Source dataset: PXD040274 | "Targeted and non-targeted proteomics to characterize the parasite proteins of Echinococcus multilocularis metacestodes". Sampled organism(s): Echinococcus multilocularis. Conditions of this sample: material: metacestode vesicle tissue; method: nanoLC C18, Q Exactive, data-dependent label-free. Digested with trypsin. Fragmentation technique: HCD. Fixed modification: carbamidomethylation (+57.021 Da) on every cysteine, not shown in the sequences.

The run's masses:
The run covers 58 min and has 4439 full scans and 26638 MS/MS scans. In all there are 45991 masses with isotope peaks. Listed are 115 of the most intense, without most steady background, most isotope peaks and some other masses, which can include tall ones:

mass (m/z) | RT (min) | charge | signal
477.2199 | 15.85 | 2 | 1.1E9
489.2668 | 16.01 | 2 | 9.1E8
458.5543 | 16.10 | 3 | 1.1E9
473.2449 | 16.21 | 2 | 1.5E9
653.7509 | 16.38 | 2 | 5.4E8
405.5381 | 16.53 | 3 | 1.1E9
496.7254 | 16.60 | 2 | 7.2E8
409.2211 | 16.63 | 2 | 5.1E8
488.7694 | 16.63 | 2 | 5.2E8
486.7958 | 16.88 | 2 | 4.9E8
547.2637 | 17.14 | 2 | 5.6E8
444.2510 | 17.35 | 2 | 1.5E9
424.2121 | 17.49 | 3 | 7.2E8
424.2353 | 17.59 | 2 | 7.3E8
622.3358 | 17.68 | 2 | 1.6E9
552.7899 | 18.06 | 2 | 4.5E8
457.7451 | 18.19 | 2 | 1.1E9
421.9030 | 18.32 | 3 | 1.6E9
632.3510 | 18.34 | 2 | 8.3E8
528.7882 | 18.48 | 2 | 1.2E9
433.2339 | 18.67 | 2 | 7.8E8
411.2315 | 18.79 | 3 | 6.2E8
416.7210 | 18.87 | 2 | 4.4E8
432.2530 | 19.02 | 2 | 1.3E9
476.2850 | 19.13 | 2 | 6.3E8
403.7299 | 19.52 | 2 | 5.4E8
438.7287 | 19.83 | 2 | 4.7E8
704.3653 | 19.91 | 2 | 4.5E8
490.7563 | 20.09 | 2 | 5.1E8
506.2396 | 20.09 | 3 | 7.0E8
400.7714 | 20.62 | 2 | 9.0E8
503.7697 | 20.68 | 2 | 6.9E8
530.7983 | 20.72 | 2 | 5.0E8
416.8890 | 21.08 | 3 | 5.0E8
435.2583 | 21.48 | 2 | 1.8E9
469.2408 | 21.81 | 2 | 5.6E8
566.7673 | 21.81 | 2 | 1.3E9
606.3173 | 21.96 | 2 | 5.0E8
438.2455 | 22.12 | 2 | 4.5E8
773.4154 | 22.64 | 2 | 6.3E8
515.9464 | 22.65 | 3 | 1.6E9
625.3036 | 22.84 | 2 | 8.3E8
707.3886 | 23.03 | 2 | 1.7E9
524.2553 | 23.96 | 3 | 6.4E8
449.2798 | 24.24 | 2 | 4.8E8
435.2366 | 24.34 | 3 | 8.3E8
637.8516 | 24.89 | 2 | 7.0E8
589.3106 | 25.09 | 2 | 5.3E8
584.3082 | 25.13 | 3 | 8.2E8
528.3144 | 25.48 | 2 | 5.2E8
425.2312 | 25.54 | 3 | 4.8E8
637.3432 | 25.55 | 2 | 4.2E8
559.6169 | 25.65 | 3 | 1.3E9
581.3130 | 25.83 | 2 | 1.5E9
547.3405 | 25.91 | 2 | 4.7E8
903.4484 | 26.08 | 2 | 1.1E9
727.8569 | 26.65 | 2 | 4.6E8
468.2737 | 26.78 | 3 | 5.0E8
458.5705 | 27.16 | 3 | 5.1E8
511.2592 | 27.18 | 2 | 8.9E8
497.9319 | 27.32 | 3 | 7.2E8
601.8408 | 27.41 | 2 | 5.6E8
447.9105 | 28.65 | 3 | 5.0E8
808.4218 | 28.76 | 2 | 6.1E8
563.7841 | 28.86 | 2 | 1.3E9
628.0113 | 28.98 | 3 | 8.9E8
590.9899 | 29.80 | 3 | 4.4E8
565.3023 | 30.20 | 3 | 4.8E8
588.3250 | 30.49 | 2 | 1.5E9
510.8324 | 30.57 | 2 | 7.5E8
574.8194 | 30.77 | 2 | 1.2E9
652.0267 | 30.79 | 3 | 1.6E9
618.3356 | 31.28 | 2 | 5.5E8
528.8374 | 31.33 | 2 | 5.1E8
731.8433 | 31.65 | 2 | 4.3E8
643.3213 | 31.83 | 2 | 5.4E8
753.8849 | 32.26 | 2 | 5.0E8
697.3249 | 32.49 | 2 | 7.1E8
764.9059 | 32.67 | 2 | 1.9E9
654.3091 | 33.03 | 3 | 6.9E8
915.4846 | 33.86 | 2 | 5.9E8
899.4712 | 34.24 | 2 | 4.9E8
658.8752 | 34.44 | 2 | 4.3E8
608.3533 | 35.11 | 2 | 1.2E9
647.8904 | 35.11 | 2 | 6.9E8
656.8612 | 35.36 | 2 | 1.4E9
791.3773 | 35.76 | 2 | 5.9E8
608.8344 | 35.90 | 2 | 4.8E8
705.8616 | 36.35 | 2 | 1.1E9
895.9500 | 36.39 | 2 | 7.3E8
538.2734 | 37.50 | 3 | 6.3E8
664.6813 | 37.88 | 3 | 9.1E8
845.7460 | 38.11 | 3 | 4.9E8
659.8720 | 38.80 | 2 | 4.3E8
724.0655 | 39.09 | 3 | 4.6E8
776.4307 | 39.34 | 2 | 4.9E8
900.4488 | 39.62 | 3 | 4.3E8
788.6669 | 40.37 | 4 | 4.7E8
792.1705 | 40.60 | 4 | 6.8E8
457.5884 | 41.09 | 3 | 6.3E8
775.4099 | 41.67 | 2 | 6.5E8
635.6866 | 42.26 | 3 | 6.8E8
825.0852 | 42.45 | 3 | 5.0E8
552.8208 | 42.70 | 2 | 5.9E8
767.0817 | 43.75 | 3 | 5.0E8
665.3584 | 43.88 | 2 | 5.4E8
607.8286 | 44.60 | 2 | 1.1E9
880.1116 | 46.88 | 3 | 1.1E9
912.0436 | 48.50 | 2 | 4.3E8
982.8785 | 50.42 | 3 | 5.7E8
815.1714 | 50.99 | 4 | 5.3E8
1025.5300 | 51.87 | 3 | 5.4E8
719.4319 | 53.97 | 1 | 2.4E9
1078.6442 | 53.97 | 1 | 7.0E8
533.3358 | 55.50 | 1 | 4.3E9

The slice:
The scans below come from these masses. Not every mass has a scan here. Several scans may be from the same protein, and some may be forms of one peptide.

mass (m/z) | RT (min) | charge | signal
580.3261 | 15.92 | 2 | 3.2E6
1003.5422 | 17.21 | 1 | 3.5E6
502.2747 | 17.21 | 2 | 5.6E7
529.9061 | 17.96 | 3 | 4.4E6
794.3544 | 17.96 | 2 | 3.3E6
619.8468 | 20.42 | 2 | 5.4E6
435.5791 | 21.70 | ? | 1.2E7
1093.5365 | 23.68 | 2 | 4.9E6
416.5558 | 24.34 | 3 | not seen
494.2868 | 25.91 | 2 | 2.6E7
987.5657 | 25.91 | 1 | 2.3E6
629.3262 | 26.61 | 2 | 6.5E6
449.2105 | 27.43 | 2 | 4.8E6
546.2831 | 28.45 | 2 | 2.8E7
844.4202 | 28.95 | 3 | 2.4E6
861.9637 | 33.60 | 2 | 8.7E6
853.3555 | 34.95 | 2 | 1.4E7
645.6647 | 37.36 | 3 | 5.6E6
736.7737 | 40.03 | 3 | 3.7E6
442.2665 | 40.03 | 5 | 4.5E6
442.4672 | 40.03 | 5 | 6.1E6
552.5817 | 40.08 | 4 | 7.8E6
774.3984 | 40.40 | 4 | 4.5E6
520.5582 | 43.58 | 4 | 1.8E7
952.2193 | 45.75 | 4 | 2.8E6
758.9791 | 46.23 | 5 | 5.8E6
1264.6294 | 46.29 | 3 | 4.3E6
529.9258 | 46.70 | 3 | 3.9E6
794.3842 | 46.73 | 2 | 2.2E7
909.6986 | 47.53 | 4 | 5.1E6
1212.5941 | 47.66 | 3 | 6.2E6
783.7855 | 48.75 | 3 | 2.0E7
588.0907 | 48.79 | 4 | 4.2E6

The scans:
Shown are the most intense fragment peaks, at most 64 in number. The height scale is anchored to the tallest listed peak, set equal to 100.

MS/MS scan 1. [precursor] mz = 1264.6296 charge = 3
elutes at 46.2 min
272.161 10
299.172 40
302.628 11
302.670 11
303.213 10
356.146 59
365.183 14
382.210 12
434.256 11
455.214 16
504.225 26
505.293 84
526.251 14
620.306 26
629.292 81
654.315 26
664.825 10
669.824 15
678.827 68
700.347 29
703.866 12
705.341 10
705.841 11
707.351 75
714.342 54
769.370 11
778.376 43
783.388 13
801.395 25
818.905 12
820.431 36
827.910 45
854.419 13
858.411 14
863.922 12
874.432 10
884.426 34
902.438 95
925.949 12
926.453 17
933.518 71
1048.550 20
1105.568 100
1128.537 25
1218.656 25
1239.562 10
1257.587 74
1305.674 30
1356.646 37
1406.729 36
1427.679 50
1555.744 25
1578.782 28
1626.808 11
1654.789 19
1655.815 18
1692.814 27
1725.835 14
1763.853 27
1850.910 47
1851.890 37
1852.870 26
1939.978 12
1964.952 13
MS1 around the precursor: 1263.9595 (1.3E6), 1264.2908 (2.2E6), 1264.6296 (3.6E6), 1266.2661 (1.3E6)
What each peak is: 303.213 -> y2; 434.256 -> y3; 505.293 -> y4; 707.351 -> y6; 820.431 -> y7; 933.518 -> y8; 1048.550 -> y9; 1105.568 -> y10; 1218.656 -> y11; 1305.674 -> y12; 1406.729 -> y13; 703.866 -> y13++; 1578.782 -> y15; 1692.814 -> y16; 1763.853 -> y17; 1850.910 -> y18; 925.949 -> y18++; 504.225 -> b4; 700.347 -> b6; 801.395 -> b7; 902.438 -> b8; 1128.537 -> b10; 1257.587 -> b11; 629.292 -> b11++; 1356.646 -> b12; 678.827 -> b12++; 1427.679 -> b13; 714.342 -> b13++; 1555.744 -> b14; 778.376 -> b14++; 1654.789 -> b15; 827.910 -> b15++; 1725.835 -> b16; 1939.978 -> b18; 783.388 -> b7-H2O; 884.426 -> b8-H2O; 1239.562 -> b11-H2O; 669.824 -> b12-H2O++; 705.341 -> b13-H2O++; 705.841 -> b13-NH3++; 769.370 -> b14-H2O++; 818.905 -> b15-H2O++; 854.419 -> b16-H2O++; 1626.808 -> a15; 272.161 -> internal-VAT; 299.172 -> internal-VAQ; 356.146 -> internal-PEE; 455.214 -> internal-PEEV; 526.251 -> internal-PEEVA; 926.453 -> y18++ 13C
Peptide matches:
1) EMSRPVTTPEEVAQVATISANGDTSIGDLISDAMKR at M+2 (98%)

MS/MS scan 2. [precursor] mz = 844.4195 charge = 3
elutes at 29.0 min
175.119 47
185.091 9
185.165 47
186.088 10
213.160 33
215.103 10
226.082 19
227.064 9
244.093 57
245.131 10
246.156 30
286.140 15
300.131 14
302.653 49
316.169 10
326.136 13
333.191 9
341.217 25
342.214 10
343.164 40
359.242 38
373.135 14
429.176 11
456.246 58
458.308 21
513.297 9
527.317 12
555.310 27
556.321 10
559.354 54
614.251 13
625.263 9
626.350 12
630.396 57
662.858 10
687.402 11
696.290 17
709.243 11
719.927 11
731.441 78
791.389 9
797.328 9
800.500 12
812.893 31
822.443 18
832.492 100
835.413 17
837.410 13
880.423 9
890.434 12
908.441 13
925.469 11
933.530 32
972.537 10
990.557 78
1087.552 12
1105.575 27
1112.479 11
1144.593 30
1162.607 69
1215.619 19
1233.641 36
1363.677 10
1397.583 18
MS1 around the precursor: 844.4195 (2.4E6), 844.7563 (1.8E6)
What each peak is: 175.119 -> y1; 246.156 -> y2; 359.242 -> y3; 458.308 -> y4; 559.354 -> y5; 630.396 -> y6; 731.441 -> y7; 832.492 -> y8; 933.530 -> y9; 990.557 -> y10; 1105.575 -> y11; 1162.607 -> y12; 1233.641 -> y13; 213.160 -> b2; 341.217 -> b3; 456.246 -> b4; 555.310 -> b5; 626.350 -> b6; 925.469 -> b9; 342.214 -> y3-NH3; 972.537 -> y10-H2O; 1144.593 -> y12-H2O; 1215.619 -> y13-H2O; 837.410 -> b8-NH3; 908.441 -> b9-NH3; 185.165 -> a2; 527.317 -> a5; 186.088 -> internal-AN; 215.103 -> internal-DV; 244.093 -> internal-QD; 286.140 -> internal-DVA; 300.131 -> internal-ANN; 343.164 -> internal-VQD; 373.135 -> internal-NEE; 429.176 -> internal-NANE
Peptide matches:
1) LVQDVANNANEEAGDGTTTATVLAR at M+1 (98%)

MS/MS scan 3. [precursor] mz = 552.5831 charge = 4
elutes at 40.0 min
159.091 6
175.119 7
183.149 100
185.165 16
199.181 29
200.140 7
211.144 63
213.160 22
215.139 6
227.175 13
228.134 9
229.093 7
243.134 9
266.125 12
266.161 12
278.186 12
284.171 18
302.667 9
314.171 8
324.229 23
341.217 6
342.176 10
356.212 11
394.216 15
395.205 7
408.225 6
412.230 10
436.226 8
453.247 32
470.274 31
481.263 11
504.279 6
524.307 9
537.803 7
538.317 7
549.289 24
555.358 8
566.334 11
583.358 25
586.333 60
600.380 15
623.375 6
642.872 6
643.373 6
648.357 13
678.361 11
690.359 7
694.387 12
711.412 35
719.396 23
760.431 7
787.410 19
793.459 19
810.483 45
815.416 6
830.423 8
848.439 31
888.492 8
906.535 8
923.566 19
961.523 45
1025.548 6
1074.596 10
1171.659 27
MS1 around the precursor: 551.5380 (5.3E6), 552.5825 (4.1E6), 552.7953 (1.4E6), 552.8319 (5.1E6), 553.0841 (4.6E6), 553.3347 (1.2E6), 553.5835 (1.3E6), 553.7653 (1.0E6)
What each peak is: 284.171 -> y2; 412.230 -> y3; 549.289 -> y4; 648.357 -> y5; 719.396 -> y6; 848.439 -> y7; 961.523 -> y8; 481.263 -> y8++; 1074.596 -> y9; 537.803 -> y9++; 1171.659 -> y10; 586.333 -> y10++; 642.872 -> y11++; 470.274 -> b4; 583.358 -> b5; 711.412 -> b6; 356.212 -> b6++; 810.483 -> b7; 923.566 -> b8; 266.161 -> y2-H2O; 395.205 -> y3-NH3; 830.423 -> y7-H2O; 453.247 -> b4-NH3; 566.334 -> b5-NH3; 694.387 -> b6-NH3; 793.459 -> b7-NH3; 906.535 -> b8-NH3; 555.358 -> a5; 183.149 -> internal-IP-CO; 185.165 -> internal-VI-CO; 199.181 -> internal-II-CO; 200.140 -> internal-IN-CO; 211.144 -> internal-IP; 213.160 -> internal-VI; 215.139 -> internal-LE-CO; 227.175 -> internal-II; 228.134 -> internal-IN; 229.093 -> internal-NN; 243.134 -> internal-LE; 266.125 -> internal-HQ; 314.171 -> internal-LEA; 324.229 -> internal-IIP; 341.217 -> internal-IQV; 342.176 -> internal-INN; 524.307 -> internal-PILEA; 623.375 -> internal-PILEAV; 643.373 -> y11++ 13C
Peptide matches:
1) KINNIQVIIPILEAVHQHK (99%)

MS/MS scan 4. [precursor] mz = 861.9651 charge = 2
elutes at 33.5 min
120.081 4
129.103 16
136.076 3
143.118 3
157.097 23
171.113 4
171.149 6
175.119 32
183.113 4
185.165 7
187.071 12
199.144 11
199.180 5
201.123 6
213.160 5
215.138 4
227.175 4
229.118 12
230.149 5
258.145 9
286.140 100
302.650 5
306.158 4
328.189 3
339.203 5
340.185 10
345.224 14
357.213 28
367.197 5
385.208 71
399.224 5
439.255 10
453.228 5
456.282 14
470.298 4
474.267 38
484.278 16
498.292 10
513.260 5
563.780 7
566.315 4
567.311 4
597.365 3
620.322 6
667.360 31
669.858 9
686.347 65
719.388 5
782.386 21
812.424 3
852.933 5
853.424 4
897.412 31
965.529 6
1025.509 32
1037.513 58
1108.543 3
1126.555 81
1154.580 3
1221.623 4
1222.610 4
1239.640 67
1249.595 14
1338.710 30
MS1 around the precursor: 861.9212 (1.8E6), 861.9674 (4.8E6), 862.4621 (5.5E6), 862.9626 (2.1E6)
What each peak is: 175.119 -> y1; 306.158 -> y2; 453.228 -> y3; 566.315 -> y4; 667.360 -> y5; 782.386 -> y6; 897.412 -> y7; 1025.509 -> y8; 513.260 -> y8++; 1126.555 -> y9; 563.780 -> y9++; 1239.640 -> y10; 620.322 -> y10++; 1338.710 -> y11; 669.858 -> y11++; 719.388 -> y12++; 812.424 -> y14++; 157.097 -> b2; 286.140 -> b3; 385.208 -> b4; 484.278 -> b5; 597.365 -> b6; 1108.543 -> y9-H2O; 1221.623 -> y10-H2O; 1222.610 -> y10-NH3; 367.197 -> b4-H2O; 129.103 -> a2; 258.145 -> a3; 357.213 -> a4; 456.282 -> a5; 171.149 -> internal-VV-CO; 185.165 -> internal-VI-CO; 187.071 -> internal-GE; 199.144 -> internal-VV; 201.123 -> internal-EV-CO; 213.160 -> internal-VI; 215.138 -> internal-IT; 229.118 -> internal-EV; 230.149 -> internal-TK; 328.189 -> internal-EVV; 120.081 -> imm(F)
Peptide matches:
1) VGEVVITKDDTLFMR (90%)

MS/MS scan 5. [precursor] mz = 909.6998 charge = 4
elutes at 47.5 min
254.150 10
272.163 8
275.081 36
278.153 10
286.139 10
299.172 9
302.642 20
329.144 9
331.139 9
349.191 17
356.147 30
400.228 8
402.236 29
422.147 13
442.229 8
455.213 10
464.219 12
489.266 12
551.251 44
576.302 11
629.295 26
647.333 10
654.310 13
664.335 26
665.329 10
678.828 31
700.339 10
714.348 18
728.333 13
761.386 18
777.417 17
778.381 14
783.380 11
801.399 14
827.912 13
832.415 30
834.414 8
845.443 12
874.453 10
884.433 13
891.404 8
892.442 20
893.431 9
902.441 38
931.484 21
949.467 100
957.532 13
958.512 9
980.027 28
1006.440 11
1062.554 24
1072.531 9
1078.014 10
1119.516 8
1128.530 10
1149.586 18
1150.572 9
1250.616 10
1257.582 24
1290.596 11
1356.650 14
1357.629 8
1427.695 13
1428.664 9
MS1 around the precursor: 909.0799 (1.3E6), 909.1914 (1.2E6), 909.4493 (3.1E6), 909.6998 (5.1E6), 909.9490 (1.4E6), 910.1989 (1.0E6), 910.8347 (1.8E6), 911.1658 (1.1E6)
What each peak is: 278.153 -> y2; 349.191 -> y3; 464.219 -> y4; 551.251 -> y5; 664.335 -> y6; 777.417 -> y7; 892.442 -> y8; 949.467 -> y9; 1062.554 -> y10; 1149.586 -> y11; 801.399 -> b7; 902.441 -> b8; 1128.530 -> b10; 1257.582 -> b11; 629.295 -> b11++; 1356.650 -> b12; 678.828 -> b12++; 1427.695 -> b13; 714.348 -> b13++; 778.381 -> b14++; 827.912 -> b15++; 783.380 -> b7-H2O; 884.433 -> b8-H2O; 874.453 -> a8; 254.150 -> internal-VAT-H2O; 272.163 -> internal-VAT; 286.139 -> internal-IGD; 299.172 -> internal-VAQ; 356.147 -> internal-PEE; 455.213 -> internal-PEEV; 654.310 -> internal-PEEVAQ
Peptide matches:
1) EMSRPVTTPEEVAQVATISANGDTSIGDLISDAMK at M+2 (90%)
2) EMSRPVTTPEEVAQVATISAN[Deamidated]GDTSIGDLISDAMK at M+1 (10%)
Deamidation and a 13C precursor both add about 1 Da.

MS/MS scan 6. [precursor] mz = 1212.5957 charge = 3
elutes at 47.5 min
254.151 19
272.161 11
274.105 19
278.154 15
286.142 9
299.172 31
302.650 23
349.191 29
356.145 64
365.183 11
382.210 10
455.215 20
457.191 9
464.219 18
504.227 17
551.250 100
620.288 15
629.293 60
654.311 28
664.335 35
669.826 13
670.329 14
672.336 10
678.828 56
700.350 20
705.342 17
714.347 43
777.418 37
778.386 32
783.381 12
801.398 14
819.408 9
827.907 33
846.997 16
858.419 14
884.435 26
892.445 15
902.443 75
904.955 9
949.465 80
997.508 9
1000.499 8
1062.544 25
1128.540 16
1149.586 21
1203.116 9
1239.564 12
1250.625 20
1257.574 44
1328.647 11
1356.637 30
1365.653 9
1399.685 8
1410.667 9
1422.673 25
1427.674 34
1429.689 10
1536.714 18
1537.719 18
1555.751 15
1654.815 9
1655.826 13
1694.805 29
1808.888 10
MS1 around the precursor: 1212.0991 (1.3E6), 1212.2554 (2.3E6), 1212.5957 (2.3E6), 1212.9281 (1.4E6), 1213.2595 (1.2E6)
What each peak is: 278.154 -> y2; 349.191 -> y3; 464.219 -> y4; 551.250 -> y5; 664.335 -> y6; 777.418 -> y7; 892.445 -> y8; 949.465 -> y9; 1062.544 -> y10; 1149.586 -> y11; 1250.625 -> y12; 1365.653 -> y13; 1422.673 -> y14; 1536.714 -> y15; 1694.805 -> y17; 504.227 -> b4; 700.350 -> b6; 801.398 -> b7; 902.443 -> b8; 1128.540 -> b10; 1257.574 -> b11; 629.293 -> b11++; 1356.637 -> b12; 678.828 -> b12++; 1427.674 -> b13; 714.347 -> b13++; 1555.751 -> b14; 778.386 -> b14++; 1654.815 -> b15; 827.907 -> b15++; 783.381 -> b7-H2O; 884.435 -> b8-H2O; 1239.564 -> b11-H2O; 620.288 -> b11-H2O++; 669.826 -> b12-H2O++; 1410.667 -> b13-NH3; 705.342 -> b13-H2O++; 1537.719 -> b14-H2O; 819.408 -> b15-NH3++; 1808.888 -> b17-H2O; 904.955 -> b17-H2O++; 1328.647 -> a12; 1399.685 -> a13; 254.151 -> internal-VAT-H2O; 272.161 -> internal-VAT; 274.105 -> internal-GDT; 286.142 -> internal-IGD; 299.172 -> internal-VAQ; 356.145 -> internal-PEE; 455.215 -> internal-PEEV; 457.191 -> internal-TPEE; 654.311 -> internal-PEEVAQ; 670.329 -> b12-H2O++ 13C; 1655.826 -> b15 13C
Peptide matches:
1) EMSRPVTTPEEVAQVATISANGDTSIGDLISDAMK at M+2 (99%)

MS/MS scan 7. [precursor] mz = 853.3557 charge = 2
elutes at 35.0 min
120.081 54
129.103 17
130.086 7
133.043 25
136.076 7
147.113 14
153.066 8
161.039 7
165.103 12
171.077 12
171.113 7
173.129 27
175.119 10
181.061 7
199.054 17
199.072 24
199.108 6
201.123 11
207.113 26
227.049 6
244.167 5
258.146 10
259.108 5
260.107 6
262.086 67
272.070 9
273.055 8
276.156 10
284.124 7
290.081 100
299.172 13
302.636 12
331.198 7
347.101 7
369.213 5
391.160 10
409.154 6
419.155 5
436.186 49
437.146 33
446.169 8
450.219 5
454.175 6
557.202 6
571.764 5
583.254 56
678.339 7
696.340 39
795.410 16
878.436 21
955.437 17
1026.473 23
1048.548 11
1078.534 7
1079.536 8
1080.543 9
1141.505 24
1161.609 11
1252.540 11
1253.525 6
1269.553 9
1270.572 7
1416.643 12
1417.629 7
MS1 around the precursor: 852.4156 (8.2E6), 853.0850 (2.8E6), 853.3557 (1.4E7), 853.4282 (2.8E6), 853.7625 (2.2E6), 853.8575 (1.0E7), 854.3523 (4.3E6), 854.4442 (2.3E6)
What each peak is: 147.113 -> y1; 276.156 -> y2; 436.186 -> y3; 583.254 -> y4; 696.340 -> y5; 795.410 -> y6; 955.437 -> y7; 1026.473 -> y8; 1141.505 -> y9; 1269.553 -> y10; 1416.643 -> y11; 290.081 -> b2; 437.146 -> b3; 129.103 -> y1-H2O; 130.086 -> y1-NH3; 258.146 -> y2-H2O; 419.155 -> y3-NH3; 1252.540 -> y10-NH3; 272.070 -> b2-H2O; 133.043 -> a1; 262.086 -> a2; 409.154 -> a3; 260.107 -> internal-CV; 347.101 -> internal-DAC; 391.160 -> internal-FQD; 446.169 -> internal-DACV; 120.081 -> imm(F)
Peptide matches:
1) CEFQDACVLFCEK (99%)

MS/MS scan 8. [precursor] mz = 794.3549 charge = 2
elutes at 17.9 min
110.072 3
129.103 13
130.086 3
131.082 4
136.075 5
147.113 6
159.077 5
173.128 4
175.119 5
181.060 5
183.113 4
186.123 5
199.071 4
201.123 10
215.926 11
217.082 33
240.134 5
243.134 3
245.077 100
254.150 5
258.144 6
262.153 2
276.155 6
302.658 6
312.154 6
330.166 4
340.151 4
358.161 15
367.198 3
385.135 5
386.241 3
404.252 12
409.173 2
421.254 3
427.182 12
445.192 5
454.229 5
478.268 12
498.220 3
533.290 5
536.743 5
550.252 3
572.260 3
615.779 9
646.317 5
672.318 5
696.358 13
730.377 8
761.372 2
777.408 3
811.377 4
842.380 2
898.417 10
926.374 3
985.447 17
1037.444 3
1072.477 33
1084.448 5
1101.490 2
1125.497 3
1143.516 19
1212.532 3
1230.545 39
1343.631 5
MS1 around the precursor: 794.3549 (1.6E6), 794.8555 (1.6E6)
What each peak is: 147.113 -> y1; 276.155 -> y2; 404.252 -> y3; 533.290 -> y4; 696.358 -> y5; 811.377 -> y6; 898.417 -> y7; 985.447 -> y8; 1072.477 -> y9; 536.743 -> y9++; 1143.516 -> y10; 572.260 -> y10++; 1230.545 -> y11; 615.779 -> y11++; 1343.631 -> y12; 672.318 -> y12++; 245.077 -> b2; 358.161 -> b3; 445.192 -> b4; 129.103 -> y1-H2O; 130.086 -> y1-NH3; 258.144 -> y2-H2O; 386.241 -> y3-H2O; 1125.497 -> y10-H2O; 1212.532 -> y11-H2O; 340.151 -> b3-H2O; 427.182 -> b4-H2O; 498.220 -> b5-H2O; 217.082 -> a2; 330.166 -> a3; 131.082 -> internal-SA-CO; 159.077 -> internal-SA; 173.128 -> internal-IS-CO; 183.113 -> internal-IS-H2O; 201.123 -> internal-IS; 243.134 -> internal-EI; 550.252 -> internal-YEKE; 136.075 -> imm(Y)
Peptide matches:
1) DEISASSSDYEKEK (99%)

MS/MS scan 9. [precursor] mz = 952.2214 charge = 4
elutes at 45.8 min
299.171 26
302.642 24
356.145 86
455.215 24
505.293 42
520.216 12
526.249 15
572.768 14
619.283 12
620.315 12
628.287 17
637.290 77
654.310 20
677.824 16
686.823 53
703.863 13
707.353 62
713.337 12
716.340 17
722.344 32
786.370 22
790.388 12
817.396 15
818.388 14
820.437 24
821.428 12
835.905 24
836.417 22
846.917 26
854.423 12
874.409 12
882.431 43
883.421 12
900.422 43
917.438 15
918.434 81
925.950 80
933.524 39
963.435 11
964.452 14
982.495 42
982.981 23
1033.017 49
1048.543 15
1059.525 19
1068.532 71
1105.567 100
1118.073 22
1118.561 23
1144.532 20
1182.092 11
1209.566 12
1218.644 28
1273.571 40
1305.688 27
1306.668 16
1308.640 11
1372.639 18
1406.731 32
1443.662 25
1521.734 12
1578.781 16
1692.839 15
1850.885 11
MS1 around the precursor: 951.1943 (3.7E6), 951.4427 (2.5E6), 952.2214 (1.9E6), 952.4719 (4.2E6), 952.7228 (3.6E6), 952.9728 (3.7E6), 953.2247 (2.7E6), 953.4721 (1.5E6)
What each peak is: 505.293 -> y4; 620.315 -> y5; 707.353 -> y6; 820.437 -> y7; 933.524 -> y8; 1048.543 -> y9; 1105.567 -> y10; 1218.644 -> y11; 1305.688 -> y12; 1406.731 -> y13; 703.863 -> y13++; 1578.781 -> y15; 1692.839 -> y16; 846.917 -> y16++; 882.431 -> y17++; 1850.885 -> y18; 925.950 -> y18++; 982.495 -> y19++; 1033.017 -> y20++; 1068.532 -> y21++; 1118.073 -> y22++; 1182.092 -> y23++; 520.216 -> b4; 716.340 -> b6; 817.396 -> b7; 918.434 -> b8; 1144.532 -> b10; 572.768 -> b10++; 1273.571 -> b11; 637.290 -> b11++; 1372.639 -> b12; 686.823 -> b12++; 1443.662 -> b13; 722.344 -> b13++; 786.370 -> b14++; 835.905 -> b15++; 917.438 -> y18-NH3++; 1059.525 -> y21-H2O++; 900.422 -> b8-H2O; 1209.566 -> b11-CH4SO; 628.287 -> b11-H2O++; 1308.640 -> b12-CH4SO; 677.824 -> b12-H2O++; 713.337 -> b13-H2O++; 299.171 -> internal-VAQ; 356.145 -> internal-PEE; 455.215 -> internal-PEEV; 526.249 -> internal-PEEVA; 654.310 -> internal-PEEVAQ
Peptide matches:
1) EM[Oxidation]SRPVTTPEEVAQVATISANGDTSIGDLISDAMKR (99%)

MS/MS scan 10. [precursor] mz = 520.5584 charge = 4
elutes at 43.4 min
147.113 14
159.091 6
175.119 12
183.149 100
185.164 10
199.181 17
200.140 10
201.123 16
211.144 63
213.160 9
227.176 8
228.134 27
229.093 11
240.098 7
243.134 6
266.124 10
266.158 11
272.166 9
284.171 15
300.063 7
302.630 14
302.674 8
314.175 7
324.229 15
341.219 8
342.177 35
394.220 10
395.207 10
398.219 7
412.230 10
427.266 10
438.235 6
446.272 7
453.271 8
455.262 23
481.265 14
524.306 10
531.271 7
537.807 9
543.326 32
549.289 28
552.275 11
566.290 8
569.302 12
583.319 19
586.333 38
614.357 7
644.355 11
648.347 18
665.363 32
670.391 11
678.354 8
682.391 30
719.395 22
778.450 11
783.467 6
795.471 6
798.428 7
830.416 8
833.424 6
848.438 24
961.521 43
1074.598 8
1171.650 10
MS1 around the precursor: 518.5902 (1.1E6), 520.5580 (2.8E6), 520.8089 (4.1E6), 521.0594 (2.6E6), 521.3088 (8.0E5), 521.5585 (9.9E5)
Compared with scan 3, the neutral mass is about 128.10 Da lighter. Recurring here: scan 3's y6, y7, y8, y8++, y9, y9++, y10 and y10++. Moved by the same mass: that scan's b4 to 342.177 (b3 here), b5 to 455.262 (b4 here), b6 to 583.319 (b5 here), b7 to 682.391 (b6 here), b8 to 795.471 (b7 here).
What each peak is: 147.113 -> y1; 284.171 -> y2; 412.230 -> y3; 549.289 -> y4; 719.395 -> y6; 848.438 -> y7; 961.521 -> y8; 481.265 -> y8++; 1074.598 -> y9; 537.807 -> y9++; 1171.650 -> y10; 586.333 -> y10++; 228.134 -> b2; 342.177 -> b3; 455.262 -> b4; 583.319 -> b5; 682.391 -> b6; 795.471 -> b7; 394.220 -> y3-H2O; 395.207 -> y3-NH3; 438.235 -> b4-NH3; 566.290 -> b5-NH3; 665.363 -> b6-NH3; 778.450 -> b7-NH3; 200.140 -> a2; 427.266 -> a4; 183.149 -> internal-IP-CO; 185.164 -> internal-VI-CO; 199.181 -> internal-II-CO; 211.144 -> internal-IP; 213.160 -> internal-VI; 227.176 -> internal-II; 229.093 -> internal-NN; 243.134 -> internal-LE; 266.124 -> internal-HQ; 324.229 -> internal-IIP; 341.219 -> internal-IQV; 453.271 -> internal-PILE; 524.306 -> internal-PILEA
Peptide matches:
1) INNIQVIIPILEAVHQHK (99%)

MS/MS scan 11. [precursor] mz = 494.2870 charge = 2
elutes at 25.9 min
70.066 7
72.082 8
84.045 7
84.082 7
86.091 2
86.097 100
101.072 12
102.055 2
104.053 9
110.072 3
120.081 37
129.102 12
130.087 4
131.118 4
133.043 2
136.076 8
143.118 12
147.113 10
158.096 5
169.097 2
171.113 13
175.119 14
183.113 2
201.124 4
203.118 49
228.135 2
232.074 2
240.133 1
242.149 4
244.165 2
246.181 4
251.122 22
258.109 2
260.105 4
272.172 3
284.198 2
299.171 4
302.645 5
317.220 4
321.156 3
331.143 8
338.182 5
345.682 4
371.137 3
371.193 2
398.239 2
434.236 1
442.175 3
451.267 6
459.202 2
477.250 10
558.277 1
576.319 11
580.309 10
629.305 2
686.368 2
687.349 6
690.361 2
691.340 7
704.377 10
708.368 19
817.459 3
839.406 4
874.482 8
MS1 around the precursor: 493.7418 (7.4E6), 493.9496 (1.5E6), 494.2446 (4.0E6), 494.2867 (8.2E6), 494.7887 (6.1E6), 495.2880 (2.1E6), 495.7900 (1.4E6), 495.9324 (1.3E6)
What each peak is: 147.113 -> y1; 246.181 -> y2; 317.220 -> y3; 477.250 -> y4; 576.319 -> y5; 704.377 -> y6; 817.459 -> y7; 874.482 -> y8; 171.113 -> b2; 284.198 -> b3; 129.102 -> y1-H2O; 130.087 -> y1-NH3; 687.349 -> y6-NH3; 143.118 -> a2; 299.171 -> internal-GLQ; 331.143 -> internal-VCA; 398.239 -> internal-GLQV; 459.202 -> internal-QVCA; 72.082 -> imm(V); 84.045 -> imm(Q-NH3); 84.082 -> imm(K-NH3); 86.097 -> imm(L/I); 101.072 -> imm(Q); 133.043 -> imm(C(cam))
Peptide matches:
1) LGLQVCAVK (99%)
Likely co-fragmented peptide: FMQELYR, 2+, precursor 493.74. Ions: 175.119 -> y1; 338.182 -> y2; 451.267 -> y3; 580.309 -> y4; 708.368 -> y5; 839.406 -> y6

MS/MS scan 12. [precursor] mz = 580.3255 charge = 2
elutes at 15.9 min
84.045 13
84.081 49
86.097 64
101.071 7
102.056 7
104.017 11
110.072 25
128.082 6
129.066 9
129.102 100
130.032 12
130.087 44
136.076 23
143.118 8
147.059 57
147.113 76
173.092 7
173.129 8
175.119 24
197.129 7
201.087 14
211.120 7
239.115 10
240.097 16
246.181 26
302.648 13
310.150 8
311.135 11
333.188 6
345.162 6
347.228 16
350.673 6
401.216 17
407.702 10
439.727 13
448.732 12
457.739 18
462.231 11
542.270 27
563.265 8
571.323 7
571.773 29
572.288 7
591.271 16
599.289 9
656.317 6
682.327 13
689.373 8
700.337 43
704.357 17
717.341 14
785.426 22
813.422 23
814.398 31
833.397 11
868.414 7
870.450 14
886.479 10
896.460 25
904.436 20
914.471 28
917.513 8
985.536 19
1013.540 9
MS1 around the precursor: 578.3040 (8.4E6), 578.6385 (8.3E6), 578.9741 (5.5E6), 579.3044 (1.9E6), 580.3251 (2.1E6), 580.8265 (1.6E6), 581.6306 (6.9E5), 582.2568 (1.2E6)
What each peak is: 147.113 -> y1; 246.181 -> y2; 347.228 -> y3; 542.270 -> b5; 599.289 -> b6; 700.337 -> b7; 350.673 -> b7++; 813.422 -> b8; 914.471 -> b9; 457.739 -> b9++; 1013.540 -> b10; 129.102 -> y1-H2O; 130.087 -> y1-NH3; 985.536 -> y10-H2O; 682.327 -> b7-H2O; 896.460 -> b9-H2O; 448.732 -> b9-H2O++; 785.426 -> a8; 886.479 -> a9; 571.323 -> precursor-H2O++; 84.081 -> imm(K-NH3); 86.097 -> imm(L/I)
Peptide matches:
1) RVGNDGTITVK (99%)

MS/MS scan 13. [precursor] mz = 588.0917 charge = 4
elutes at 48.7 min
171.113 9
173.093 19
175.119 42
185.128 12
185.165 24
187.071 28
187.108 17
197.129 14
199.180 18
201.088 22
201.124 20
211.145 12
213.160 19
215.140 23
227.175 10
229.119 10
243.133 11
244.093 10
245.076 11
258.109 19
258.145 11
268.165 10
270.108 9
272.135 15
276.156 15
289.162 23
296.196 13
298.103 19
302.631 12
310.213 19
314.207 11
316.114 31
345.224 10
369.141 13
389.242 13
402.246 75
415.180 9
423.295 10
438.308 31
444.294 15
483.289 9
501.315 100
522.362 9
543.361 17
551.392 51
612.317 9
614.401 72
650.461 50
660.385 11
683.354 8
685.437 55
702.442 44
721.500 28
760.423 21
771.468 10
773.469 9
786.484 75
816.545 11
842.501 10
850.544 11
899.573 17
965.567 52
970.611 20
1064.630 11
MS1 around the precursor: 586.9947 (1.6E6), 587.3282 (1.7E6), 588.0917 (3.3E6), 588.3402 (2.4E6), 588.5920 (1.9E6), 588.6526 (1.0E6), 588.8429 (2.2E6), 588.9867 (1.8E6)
What each peak is: 175.119 -> y1; 289.162 -> y2; 402.246 -> y3; 501.315 -> y4; 614.401 -> y5; 685.437 -> y6; 786.484 -> y7; 899.573 -> y8; 970.611 -> y9; 438.308 -> b4; 551.392 -> b5; 650.461 -> b6; 721.500 -> b7; 850.544 -> b8; 965.567 -> b9; 483.289 -> b9++; 1064.630 -> b10; 272.135 -> y2-NH3; 211.145 -> b4-NH3++; 171.113 -> internal-VA; 173.093 -> internal-TA; 185.128 -> internal-AL; 185.165 -> internal-LV-CO; 187.071 -> internal-EG; 197.129 -> internal-LT-H2O; 201.088 -> internal-AE; 201.124 -> internal-VE-CO; 213.160 -> internal-LV; 215.140 -> internal-LT; 229.119 -> internal-VE; 245.076 -> internal-ED; 258.109 -> internal-GEA; 298.103 -> internal-AED-H2O; 310.213 -> internal-PLV; 316.114 -> internal-AED; 415.180 -> internal-VAED; 423.295 -> internal-PLVI; 522.362 -> internal-PLVIV
Peptide matches:
1) KPLVIVAEDVEGEALTALVLNR (99%)

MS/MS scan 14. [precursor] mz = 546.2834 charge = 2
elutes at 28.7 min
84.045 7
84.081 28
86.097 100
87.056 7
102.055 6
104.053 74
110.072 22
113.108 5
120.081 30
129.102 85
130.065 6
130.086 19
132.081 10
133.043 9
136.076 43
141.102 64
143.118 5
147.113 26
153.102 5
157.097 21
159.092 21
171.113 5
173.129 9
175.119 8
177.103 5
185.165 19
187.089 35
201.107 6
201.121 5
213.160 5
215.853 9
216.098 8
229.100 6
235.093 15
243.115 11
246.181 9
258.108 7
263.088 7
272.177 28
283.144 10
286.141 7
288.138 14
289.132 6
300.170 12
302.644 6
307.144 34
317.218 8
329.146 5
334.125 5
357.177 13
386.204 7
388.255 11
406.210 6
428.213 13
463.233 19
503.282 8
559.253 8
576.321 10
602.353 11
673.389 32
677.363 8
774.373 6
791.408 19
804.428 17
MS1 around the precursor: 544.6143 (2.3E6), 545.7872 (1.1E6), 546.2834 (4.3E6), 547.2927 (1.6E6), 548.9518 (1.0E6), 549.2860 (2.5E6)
What each peak is: 147.113 -> y1; 246.181 -> y2; 317.218 -> y3; 388.255 -> y4; 503.282 -> y5; 602.353 -> y6; 673.389 -> y7; 804.428 -> y8; 157.097 -> b2; 288.138 -> b3; 130.086 -> y1-NH3; 129.102 -> a2; 258.108 -> internal-DAA; 286.141 -> internal-AVD; 334.125 -> internal-MMA; 357.177 -> internal-AVDA; 84.081 -> imm(K-NH3); 104.053 -> imm(M)
Peptide matches:
1) GVMMAVDAAVK (99%)

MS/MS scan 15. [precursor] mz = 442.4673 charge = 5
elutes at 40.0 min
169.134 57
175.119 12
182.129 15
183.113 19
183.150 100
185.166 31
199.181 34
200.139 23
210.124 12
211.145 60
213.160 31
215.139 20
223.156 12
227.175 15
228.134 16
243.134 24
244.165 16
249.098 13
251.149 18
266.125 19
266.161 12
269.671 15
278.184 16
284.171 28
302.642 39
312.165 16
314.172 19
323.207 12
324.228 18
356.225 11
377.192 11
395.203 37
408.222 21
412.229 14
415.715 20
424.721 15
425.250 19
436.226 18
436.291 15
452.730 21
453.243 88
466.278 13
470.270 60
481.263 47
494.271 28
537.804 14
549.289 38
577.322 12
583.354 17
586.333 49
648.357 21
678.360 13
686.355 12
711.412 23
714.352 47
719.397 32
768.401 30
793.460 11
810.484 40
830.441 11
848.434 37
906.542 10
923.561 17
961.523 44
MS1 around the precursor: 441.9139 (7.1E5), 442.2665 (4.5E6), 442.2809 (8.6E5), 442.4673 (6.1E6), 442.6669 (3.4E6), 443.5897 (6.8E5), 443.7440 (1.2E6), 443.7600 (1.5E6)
What each peak is: 284.171 -> y2; 412.229 -> y3; 549.289 -> y4; 648.357 -> y5; 719.397 -> y6; 848.434 -> y7; 424.721 -> y7++; 961.523 -> y8; 481.263 -> y8++; 537.804 -> y9++; 586.333 -> y10++; 356.225 -> b3; 470.270 -> b4; 583.354 -> b5; 711.412 -> b6; 810.484 -> b7; 923.561 -> b8; 266.161 -> y2-H2O; 395.203 -> y3-NH3; 415.715 -> y7-H2O++; 577.322 -> y10-H2O++; 453.243 -> b4-NH3; 793.460 -> b7-NH3; 906.542 -> b8-NH3; 183.150 -> internal-IP-CO; 185.166 -> internal-VI-CO; 199.181 -> internal-II-CO; 200.139 -> internal-IN-CO; 211.145 -> internal-IP; 213.160 -> internal-VI; 215.139 -> internal-LE-CO; 227.175 -> internal-II; 228.134 -> internal-IN; 243.134 -> internal-LE; 266.125 -> internal-HQ; 314.172 -> internal-LEA; 324.228 -> internal-IIP; 436.226 -> internal-AVHQ
Peptide matches:
1) KINNIQVIIPILEAVHQHK at M+1 (99%)

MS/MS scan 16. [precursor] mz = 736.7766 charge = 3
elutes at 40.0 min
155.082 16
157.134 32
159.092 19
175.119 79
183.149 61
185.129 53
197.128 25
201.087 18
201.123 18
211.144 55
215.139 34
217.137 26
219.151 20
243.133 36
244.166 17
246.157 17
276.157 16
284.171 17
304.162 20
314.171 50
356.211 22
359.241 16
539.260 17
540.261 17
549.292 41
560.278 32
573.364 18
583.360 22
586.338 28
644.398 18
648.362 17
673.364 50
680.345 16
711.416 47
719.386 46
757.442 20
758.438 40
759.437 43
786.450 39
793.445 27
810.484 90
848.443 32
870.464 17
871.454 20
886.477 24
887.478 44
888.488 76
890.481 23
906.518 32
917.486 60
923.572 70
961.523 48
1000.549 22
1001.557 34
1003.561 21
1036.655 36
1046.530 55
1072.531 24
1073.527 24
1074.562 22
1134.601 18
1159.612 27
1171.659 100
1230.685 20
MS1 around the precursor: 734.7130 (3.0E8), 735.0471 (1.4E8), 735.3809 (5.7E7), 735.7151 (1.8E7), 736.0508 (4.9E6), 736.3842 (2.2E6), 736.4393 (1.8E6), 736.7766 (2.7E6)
What each peak is: 284.171 -> y2; 549.292 -> y4; 648.362 -> y5; 719.386 -> y6; 848.443 -> y7; 961.523 -> y8; 1171.659 -> y10; 586.338 -> y10++; 583.360 -> b5; 711.416 -> b6; 356.211 -> b6++; 810.484 -> b7; 923.572 -> b8; 1036.655 -> b9; 793.445 -> b7-NH3; 314.171 -> internal-LEA
Peptide matches:
1) KINNIQVIIPILEAVHQHK at M+1 (99%)

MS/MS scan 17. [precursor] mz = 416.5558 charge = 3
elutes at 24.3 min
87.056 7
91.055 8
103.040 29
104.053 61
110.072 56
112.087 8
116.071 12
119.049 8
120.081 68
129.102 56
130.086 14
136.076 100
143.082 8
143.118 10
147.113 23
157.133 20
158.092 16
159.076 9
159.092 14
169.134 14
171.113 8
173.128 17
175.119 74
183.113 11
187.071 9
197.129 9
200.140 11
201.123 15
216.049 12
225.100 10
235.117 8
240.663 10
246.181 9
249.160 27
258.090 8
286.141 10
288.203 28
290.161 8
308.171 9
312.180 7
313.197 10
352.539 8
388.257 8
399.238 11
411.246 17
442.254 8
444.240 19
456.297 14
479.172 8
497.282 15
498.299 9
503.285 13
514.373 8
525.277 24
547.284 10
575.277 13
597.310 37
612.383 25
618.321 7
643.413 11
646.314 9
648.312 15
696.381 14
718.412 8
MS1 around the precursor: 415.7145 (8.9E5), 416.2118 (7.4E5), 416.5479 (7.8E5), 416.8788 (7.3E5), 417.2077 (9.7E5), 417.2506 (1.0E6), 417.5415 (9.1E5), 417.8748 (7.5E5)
Relative to scan 14, the neutral mass is about 156.09 Da heavier. Recurring here: scan 14's y1, y2, y4 and y5. Shifted by that mass: that scan's b2 to 313.197 (b3 here), b3 to 444.240 (b4 here).
What each peak is: 147.113 -> y1; 246.181 -> y2; 388.257 -> y4; 503.285 -> y5; 313.197 -> b3; 444.240 -> b4; 575.277 -> b5; 646.314 -> b6; 129.102 -> y1-H2O; 130.086 -> y1-NH3; 547.284 -> a5; 618.321 -> a6; 104.053 -> imm(M); 112.087 -> imm(R-NH3)
Peptide matches:
1) RGVMMAVDAAVK (90%)

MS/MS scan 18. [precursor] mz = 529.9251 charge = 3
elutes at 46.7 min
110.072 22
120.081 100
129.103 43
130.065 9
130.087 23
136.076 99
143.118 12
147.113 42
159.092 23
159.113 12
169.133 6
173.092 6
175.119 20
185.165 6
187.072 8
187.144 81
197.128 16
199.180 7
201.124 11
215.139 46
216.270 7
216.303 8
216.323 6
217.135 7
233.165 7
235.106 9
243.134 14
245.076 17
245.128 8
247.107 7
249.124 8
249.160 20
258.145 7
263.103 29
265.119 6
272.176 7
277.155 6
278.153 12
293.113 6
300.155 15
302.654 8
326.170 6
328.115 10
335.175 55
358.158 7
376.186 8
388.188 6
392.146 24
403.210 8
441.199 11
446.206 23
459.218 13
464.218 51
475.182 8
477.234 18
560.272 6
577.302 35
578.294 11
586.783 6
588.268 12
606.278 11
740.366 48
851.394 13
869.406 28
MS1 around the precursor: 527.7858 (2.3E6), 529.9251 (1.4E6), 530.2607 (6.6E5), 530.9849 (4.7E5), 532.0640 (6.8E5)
What each peak is: 147.113 -> y1; 278.153 -> y2; 335.175 -> y3; 464.218 -> y4; 577.302 -> y5; 740.366 -> y6; 869.406 -> y7; 215.139 -> b2; 477.234 -> b4; 606.278 -> b5; 129.103 -> y1-H2O; 130.087 -> y1-NH3; 446.206 -> y4-H2O; 560.272 -> y5-NH3; 851.394 -> y7-H2O; 197.128 -> b2-H2O; 588.268 -> b5-H2O; 187.144 -> a2; 187.072 -> internal-EG; 235.106 -> internal-FD-CO; 243.134 -> internal-EI; 245.076 -> internal-DE; 249.160 -> internal-YI-CO; 263.103 -> internal-FD; 265.119 -> internal-EY-CO; 277.155 -> internal-YI; 293.113 -> internal-EY; 300.155 -> internal-IEG; 358.158 -> internal-DEI; 376.186 -> internal-LFD; 392.146 -> internal-FDE; 120.081 -> imm(F); 136.076 -> imm(Y)
Peptide matches:
1) TLFDEIEYIEGMK (99%)

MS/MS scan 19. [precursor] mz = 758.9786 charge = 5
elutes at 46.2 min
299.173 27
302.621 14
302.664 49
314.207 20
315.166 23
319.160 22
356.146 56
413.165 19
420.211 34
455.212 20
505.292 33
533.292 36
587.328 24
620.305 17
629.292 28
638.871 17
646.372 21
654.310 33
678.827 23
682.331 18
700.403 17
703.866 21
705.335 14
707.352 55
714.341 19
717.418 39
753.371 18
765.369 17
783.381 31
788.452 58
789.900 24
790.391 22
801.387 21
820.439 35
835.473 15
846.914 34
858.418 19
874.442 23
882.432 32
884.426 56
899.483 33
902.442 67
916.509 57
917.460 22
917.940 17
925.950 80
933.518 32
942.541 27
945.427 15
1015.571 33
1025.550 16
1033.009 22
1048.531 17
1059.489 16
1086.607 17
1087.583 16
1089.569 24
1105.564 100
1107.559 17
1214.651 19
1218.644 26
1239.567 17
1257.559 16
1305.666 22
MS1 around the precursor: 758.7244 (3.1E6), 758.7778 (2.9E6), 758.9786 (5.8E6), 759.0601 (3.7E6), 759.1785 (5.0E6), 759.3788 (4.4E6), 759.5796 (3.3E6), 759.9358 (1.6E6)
What each peak is: 505.292 -> y4; 707.352 -> y6; 820.439 -> y7; 933.518 -> y8; 1048.531 -> y9; 1105.564 -> y10; 1218.644 -> y11; 1305.666 -> y12; 703.866 -> y13++; 789.900 -> y15++; 846.914 -> y16++; 882.432 -> y17++; 925.950 -> y18++; 1033.009 -> y20++; 801.387 -> b7; 902.442 -> b8; 1257.559 -> b11; 629.292 -> b11++; 678.827 -> b12++; 714.341 -> b13++; 916.509 -> y8-NH3; 682.331 -> b6-H2O; 783.381 -> b7-H2O; 884.426 -> b8-H2O; 1239.567 -> b11-H2O; 705.335 -> b13-H2O++; 874.442 -> a8; 299.173 -> internal-VAQ; 314.207 -> internal-LIS; 356.146 -> internal-PEE; 455.212 -> internal-PEEV; 654.310 -> internal-PEEVAQ
Peptide matches:
1) EMSRPVTTPEEVAQVATISANGDTSIGDLISDAMKR at M+1 (95%)

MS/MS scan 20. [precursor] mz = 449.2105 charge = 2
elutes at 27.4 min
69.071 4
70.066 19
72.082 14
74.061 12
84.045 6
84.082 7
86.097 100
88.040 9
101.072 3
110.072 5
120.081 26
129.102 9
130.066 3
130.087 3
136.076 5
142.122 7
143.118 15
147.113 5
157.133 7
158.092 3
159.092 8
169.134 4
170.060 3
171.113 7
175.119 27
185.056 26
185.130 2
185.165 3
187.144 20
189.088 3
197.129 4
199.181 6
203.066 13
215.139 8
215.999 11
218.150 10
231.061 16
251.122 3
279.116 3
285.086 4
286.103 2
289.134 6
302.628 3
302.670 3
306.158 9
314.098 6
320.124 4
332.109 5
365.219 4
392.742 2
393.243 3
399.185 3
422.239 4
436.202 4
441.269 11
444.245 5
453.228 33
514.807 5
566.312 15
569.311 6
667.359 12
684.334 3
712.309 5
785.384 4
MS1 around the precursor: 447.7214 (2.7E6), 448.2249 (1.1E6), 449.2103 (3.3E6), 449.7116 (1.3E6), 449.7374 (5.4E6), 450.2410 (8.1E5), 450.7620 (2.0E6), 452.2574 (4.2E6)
Against scan 4, this peptide measures about 825.51 Da lighter. Recurring here: that scan's y1, y2, y3, y4 and y5.
What each peak is: 175.119 -> y1; 306.158 -> y2; 453.228 -> y3; 566.312 -> y4; 667.359 -> y5; 231.061 -> b2; 332.109 -> b3; 158.092 -> y1-NH3; 289.134 -> y2-NH3; 436.202 -> y3-NH3; 314.098 -> b3-H2O; 88.040 -> a1; 203.066 -> a2; 187.144 -> internal-TL-CO; 197.129 -> internal-TL-H2O; 215.139 -> internal-TL; 251.122 -> internal-FM-CO; 279.116 -> internal-FM; 74.061 -> imm(T); 86.097 -> imm(L/I); 120.081 -> imm(F)
Peptide matches:
1) DDTLFMR (99%)

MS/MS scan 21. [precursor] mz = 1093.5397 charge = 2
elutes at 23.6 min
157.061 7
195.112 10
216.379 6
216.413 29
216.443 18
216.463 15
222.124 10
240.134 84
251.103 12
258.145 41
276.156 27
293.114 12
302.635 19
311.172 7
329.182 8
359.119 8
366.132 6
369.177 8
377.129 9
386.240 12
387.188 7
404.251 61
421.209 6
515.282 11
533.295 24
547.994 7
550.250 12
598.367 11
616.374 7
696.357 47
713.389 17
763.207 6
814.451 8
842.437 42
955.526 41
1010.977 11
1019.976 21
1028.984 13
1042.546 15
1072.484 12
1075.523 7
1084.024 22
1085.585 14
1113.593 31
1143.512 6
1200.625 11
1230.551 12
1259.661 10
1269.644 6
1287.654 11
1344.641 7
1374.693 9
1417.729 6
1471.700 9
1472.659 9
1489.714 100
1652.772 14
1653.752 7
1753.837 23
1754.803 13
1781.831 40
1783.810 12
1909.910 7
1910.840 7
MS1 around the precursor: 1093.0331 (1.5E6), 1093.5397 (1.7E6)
What each peak is: 276.156 -> y2; 404.251 -> y3; 533.295 -> y4; 696.357 -> y5; 1072.484 -> y9; 1143.512 -> y10; 1230.551 -> y11; 1472.659 -> y13; 329.182 -> b3; 598.367 -> b5; 713.389 -> b6; 842.437 -> b7; 955.526 -> b8; 1042.546 -> b9; 1113.593 -> b10; 1200.625 -> b11; 1287.654 -> b12; 1374.693 -> b13; 1489.714 -> b14; 1652.772 -> b15; 1781.831 -> b16; 1909.910 -> b17; 1019.976 -> b18++; 258.145 -> y2-H2O; 386.240 -> y3-H2O; 515.282 -> y4-H2O; 311.172 -> b3-H2O; 1269.644 -> b12-H2O; 1471.700 -> b14-H2O; 1010.977 -> b18-H2O++; 1259.661 -> a12; 1084.024 -> precursor-H2O++; 293.114 -> internal-YE; 366.132 -> internal-SDY; 369.177 -> internal-EKE-H2O; 377.129 -> internal-SSSD; 387.188 -> internal-EKE; 421.209 -> internal-YEK; 550.250 -> internal-YEKE
Peptide matches:
1) ISQLRDEISASSSDYEKEK at M+1 (99%)

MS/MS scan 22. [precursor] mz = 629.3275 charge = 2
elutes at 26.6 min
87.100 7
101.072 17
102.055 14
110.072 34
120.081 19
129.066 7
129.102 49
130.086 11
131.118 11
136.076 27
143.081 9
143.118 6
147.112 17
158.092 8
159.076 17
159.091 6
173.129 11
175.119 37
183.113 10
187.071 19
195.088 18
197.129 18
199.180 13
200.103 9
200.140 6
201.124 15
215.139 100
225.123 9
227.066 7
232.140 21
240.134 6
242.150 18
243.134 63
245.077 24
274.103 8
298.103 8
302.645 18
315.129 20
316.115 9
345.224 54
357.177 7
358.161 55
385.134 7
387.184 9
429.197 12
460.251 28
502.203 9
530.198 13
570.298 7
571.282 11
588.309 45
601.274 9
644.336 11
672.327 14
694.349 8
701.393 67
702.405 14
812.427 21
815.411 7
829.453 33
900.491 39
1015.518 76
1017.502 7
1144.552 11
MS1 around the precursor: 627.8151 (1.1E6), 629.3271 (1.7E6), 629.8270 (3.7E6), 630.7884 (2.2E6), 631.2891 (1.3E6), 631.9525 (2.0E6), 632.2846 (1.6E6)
What each peak is: 175.119 -> y1; 232.140 -> y2; 345.224 -> y3; 460.251 -> y4; 588.309 -> y5; 701.393 -> y6; 829.453 -> y7; 900.491 -> y8; 1015.518 -> y9; 1144.552 -> y10; 243.134 -> b2; 358.161 -> b3; 429.197 -> b4; 158.092 -> y1-NH3; 570.298 -> y5-H2O; 571.282 -> y5-NH3; 812.427 -> y7-NH3; 225.123 -> b2-H2O; 215.139 -> a2; 159.076 -> internal-DA-CO; 187.071 -> internal-DA; 200.103 -> internal-AQ; 227.066 -> internal-ED-H2O; 242.150 -> internal-QL; 245.077 -> internal-ED; 298.103 -> internal-EDA-H2O; 315.129 -> internal-DAQ; 316.115 -> internal-EDA; 357.177 -> internal-LQD; 101.072 -> imm(Q); 102.055 -> imm(E)
Peptide matches:
1) LEDAQLQDLGR (99%)

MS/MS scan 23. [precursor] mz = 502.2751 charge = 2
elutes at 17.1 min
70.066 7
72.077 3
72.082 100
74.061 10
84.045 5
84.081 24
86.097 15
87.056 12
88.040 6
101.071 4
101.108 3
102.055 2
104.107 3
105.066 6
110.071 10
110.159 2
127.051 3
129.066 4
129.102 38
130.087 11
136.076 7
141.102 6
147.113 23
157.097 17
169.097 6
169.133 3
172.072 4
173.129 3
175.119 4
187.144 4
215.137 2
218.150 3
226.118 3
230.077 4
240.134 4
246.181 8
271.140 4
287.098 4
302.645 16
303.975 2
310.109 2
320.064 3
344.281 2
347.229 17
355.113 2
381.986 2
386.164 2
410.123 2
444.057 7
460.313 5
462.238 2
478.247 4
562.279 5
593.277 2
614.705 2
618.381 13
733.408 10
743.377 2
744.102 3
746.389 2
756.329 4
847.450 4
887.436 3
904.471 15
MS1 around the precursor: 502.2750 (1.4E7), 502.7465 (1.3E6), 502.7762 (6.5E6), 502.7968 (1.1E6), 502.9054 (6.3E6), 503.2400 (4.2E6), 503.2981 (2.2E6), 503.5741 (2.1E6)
Relative to scan 12, this peptide measures about 156.10 Da lighter. Shared peaks include that scan's y1, y2 and y3. Moved by the same mass: scan 12's b5 to 386.164 (b4 here).
What each peak is: 147.113 -> y1; 246.181 -> y2; 347.229 -> y3; 460.313 -> y4; 618.381 -> y6; 733.408 -> y7; 847.450 -> y8; 904.471 -> y9; 157.097 -> b2; 271.140 -> b3; 386.164 -> b4; 130.087 -> y1-NH3; 129.102 -> a2; 172.072 -> internal-GN; 187.144 -> internal-TI-CO; 215.137 -> internal-TI; 230.077 -> internal-ND; 287.098 -> internal-GND; 72.082 -> imm(V); 74.061 -> imm(T); 84.081 -> imm(K-NH3); 86.097 -> imm(L/I); 87.056 -> imm(N); 88.040 -> imm(D); 101.108 -> imm(K)
Peptide matches:
1) VGNDGTITVK (99%)

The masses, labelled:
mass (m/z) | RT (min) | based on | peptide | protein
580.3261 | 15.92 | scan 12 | RVGNDGTITVK | Heat shock protein 60 (A0A068XUP7)
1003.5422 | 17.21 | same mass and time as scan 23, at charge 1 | VGNDGTITVK | Heat shock protein 60 (A0A068XUP7)
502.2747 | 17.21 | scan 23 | VGNDGTITVK | Heat shock protein 60 (A0A068XUP7)
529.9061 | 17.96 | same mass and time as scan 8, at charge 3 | DEISASSSDYEKEK | Heat shock protein 60 (A0A068XUP7)
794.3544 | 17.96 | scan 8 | DEISASSSDYEKEK | Heat shock protein 60 (A0A068XUP7)
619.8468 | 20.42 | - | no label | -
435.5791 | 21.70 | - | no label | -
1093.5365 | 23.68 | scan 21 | ISQLRDEISASSSDYEKEK at M+1 | Heat shock protein 60 (A0A068XUP7)
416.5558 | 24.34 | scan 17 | RGVMMAVDAAVK | Heat shock protein 60 (A0A068XUP7)
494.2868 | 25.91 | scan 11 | LGLQVCAVK | Heat shock protein 60 (A0A068XUP7)
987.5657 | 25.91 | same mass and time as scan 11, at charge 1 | LGLQVCAVK | Heat shock protein 60 (A0A068XUP7)
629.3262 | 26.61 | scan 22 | LEDAQLQDLGR | Heat shock protein 60 (A0A068XUP7)
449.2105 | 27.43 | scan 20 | DDTLFMR | Heat shock protein 60 (A0A068XUP7)
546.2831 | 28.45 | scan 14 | GVMMAVDAAVK | Heat shock protein 60 (A0A068XUP7)
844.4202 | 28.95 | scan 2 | LVQDVANNANEEAGDGTTTATVLAR at M+1 | Heat shock protein 60 (A0A068XUP7)
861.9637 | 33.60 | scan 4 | VGEVVITKDDTLFMR | Heat shock protein 60 (A0A068XUP7)
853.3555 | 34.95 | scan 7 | CEFQDACVLFCEK | Heat shock protein 60 (A0A068XUP7)
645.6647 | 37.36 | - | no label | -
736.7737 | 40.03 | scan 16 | KINNIQVIIPILEAVHQHK at M+1 | Heat shock protein 60 (A0A068XUP7)
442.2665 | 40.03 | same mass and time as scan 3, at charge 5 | KINNIQVIIPILEAVHQHK | Heat shock protein 60 (A0A068XUP7)
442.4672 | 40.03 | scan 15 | KINNIQVIIPILEAVHQHK at M+1 | Heat shock protein 60 (A0A068XUP7)
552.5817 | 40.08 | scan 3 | KINNIQVIIPILEAVHQHK | Heat shock protein 60 (A0A068XUP7)
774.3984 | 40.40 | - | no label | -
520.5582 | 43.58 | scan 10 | INNIQVIIPILEAVHQHK | Heat shock protein 60 (A0A068XUP7)
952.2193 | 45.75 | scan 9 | EM[Oxidation]SRPVTTPEEVAQVATISANGDTSIGDLISDAMKR | Heat shock protein 60 (A0A068XUP7)
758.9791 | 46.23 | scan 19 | EMSRPVTTPEEVAQVATISANGDTSIGDLISDAMKR at M+1 | Heat shock protein 60 (A0A068XUP7)
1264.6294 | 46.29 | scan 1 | EMSRPVTTPEEVAQVATISANGDTSIGDLISDAMKR at M+2 | Heat shock protein 60 (A0A068XUP7)
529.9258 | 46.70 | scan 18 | TLFDEIEYIEGMK | Heat shock protein 60 (A0A068XUP7)
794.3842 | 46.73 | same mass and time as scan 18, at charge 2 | TLFDEIEYIEGMK | Heat shock protein 60 (A0A068XUP7)
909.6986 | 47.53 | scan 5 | EMSRPVTTPEEVAQVATISANGDTSIGDLISDAMK at M+2 | Heat shock protein 60 (A0A068XUP7)
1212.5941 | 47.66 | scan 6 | EMSRPVTTPEEVAQVATISANGDTSIGDLISDAMK at M+2 | Heat shock protein 60 (A0A068XUP7)
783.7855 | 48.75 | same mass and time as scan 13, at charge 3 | KPLVIVAEDVEGEALTALVLNR | Heat shock protein 60 (A0A068XUP7)
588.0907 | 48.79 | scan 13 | KPLVIVAEDVEGEALTALVLNR | Heat shock protein 60 (A0A068XUP7)

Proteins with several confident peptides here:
- Scans 1, 2, 3, 4, 5, 6, 7, 8, 9, 10, 11, 12, 13, 14, 15, 16, 17, 18, 19, 20, 21, 22 and 23: 18 peptides of Heat shock protein 60 (EmuJ_001190900, A0A068XUP7). These scans cover residues 93-117, 138-149, 153-198, 202-214, 233-286, 289-297, 330-355 and 367-385 of its 568 residues.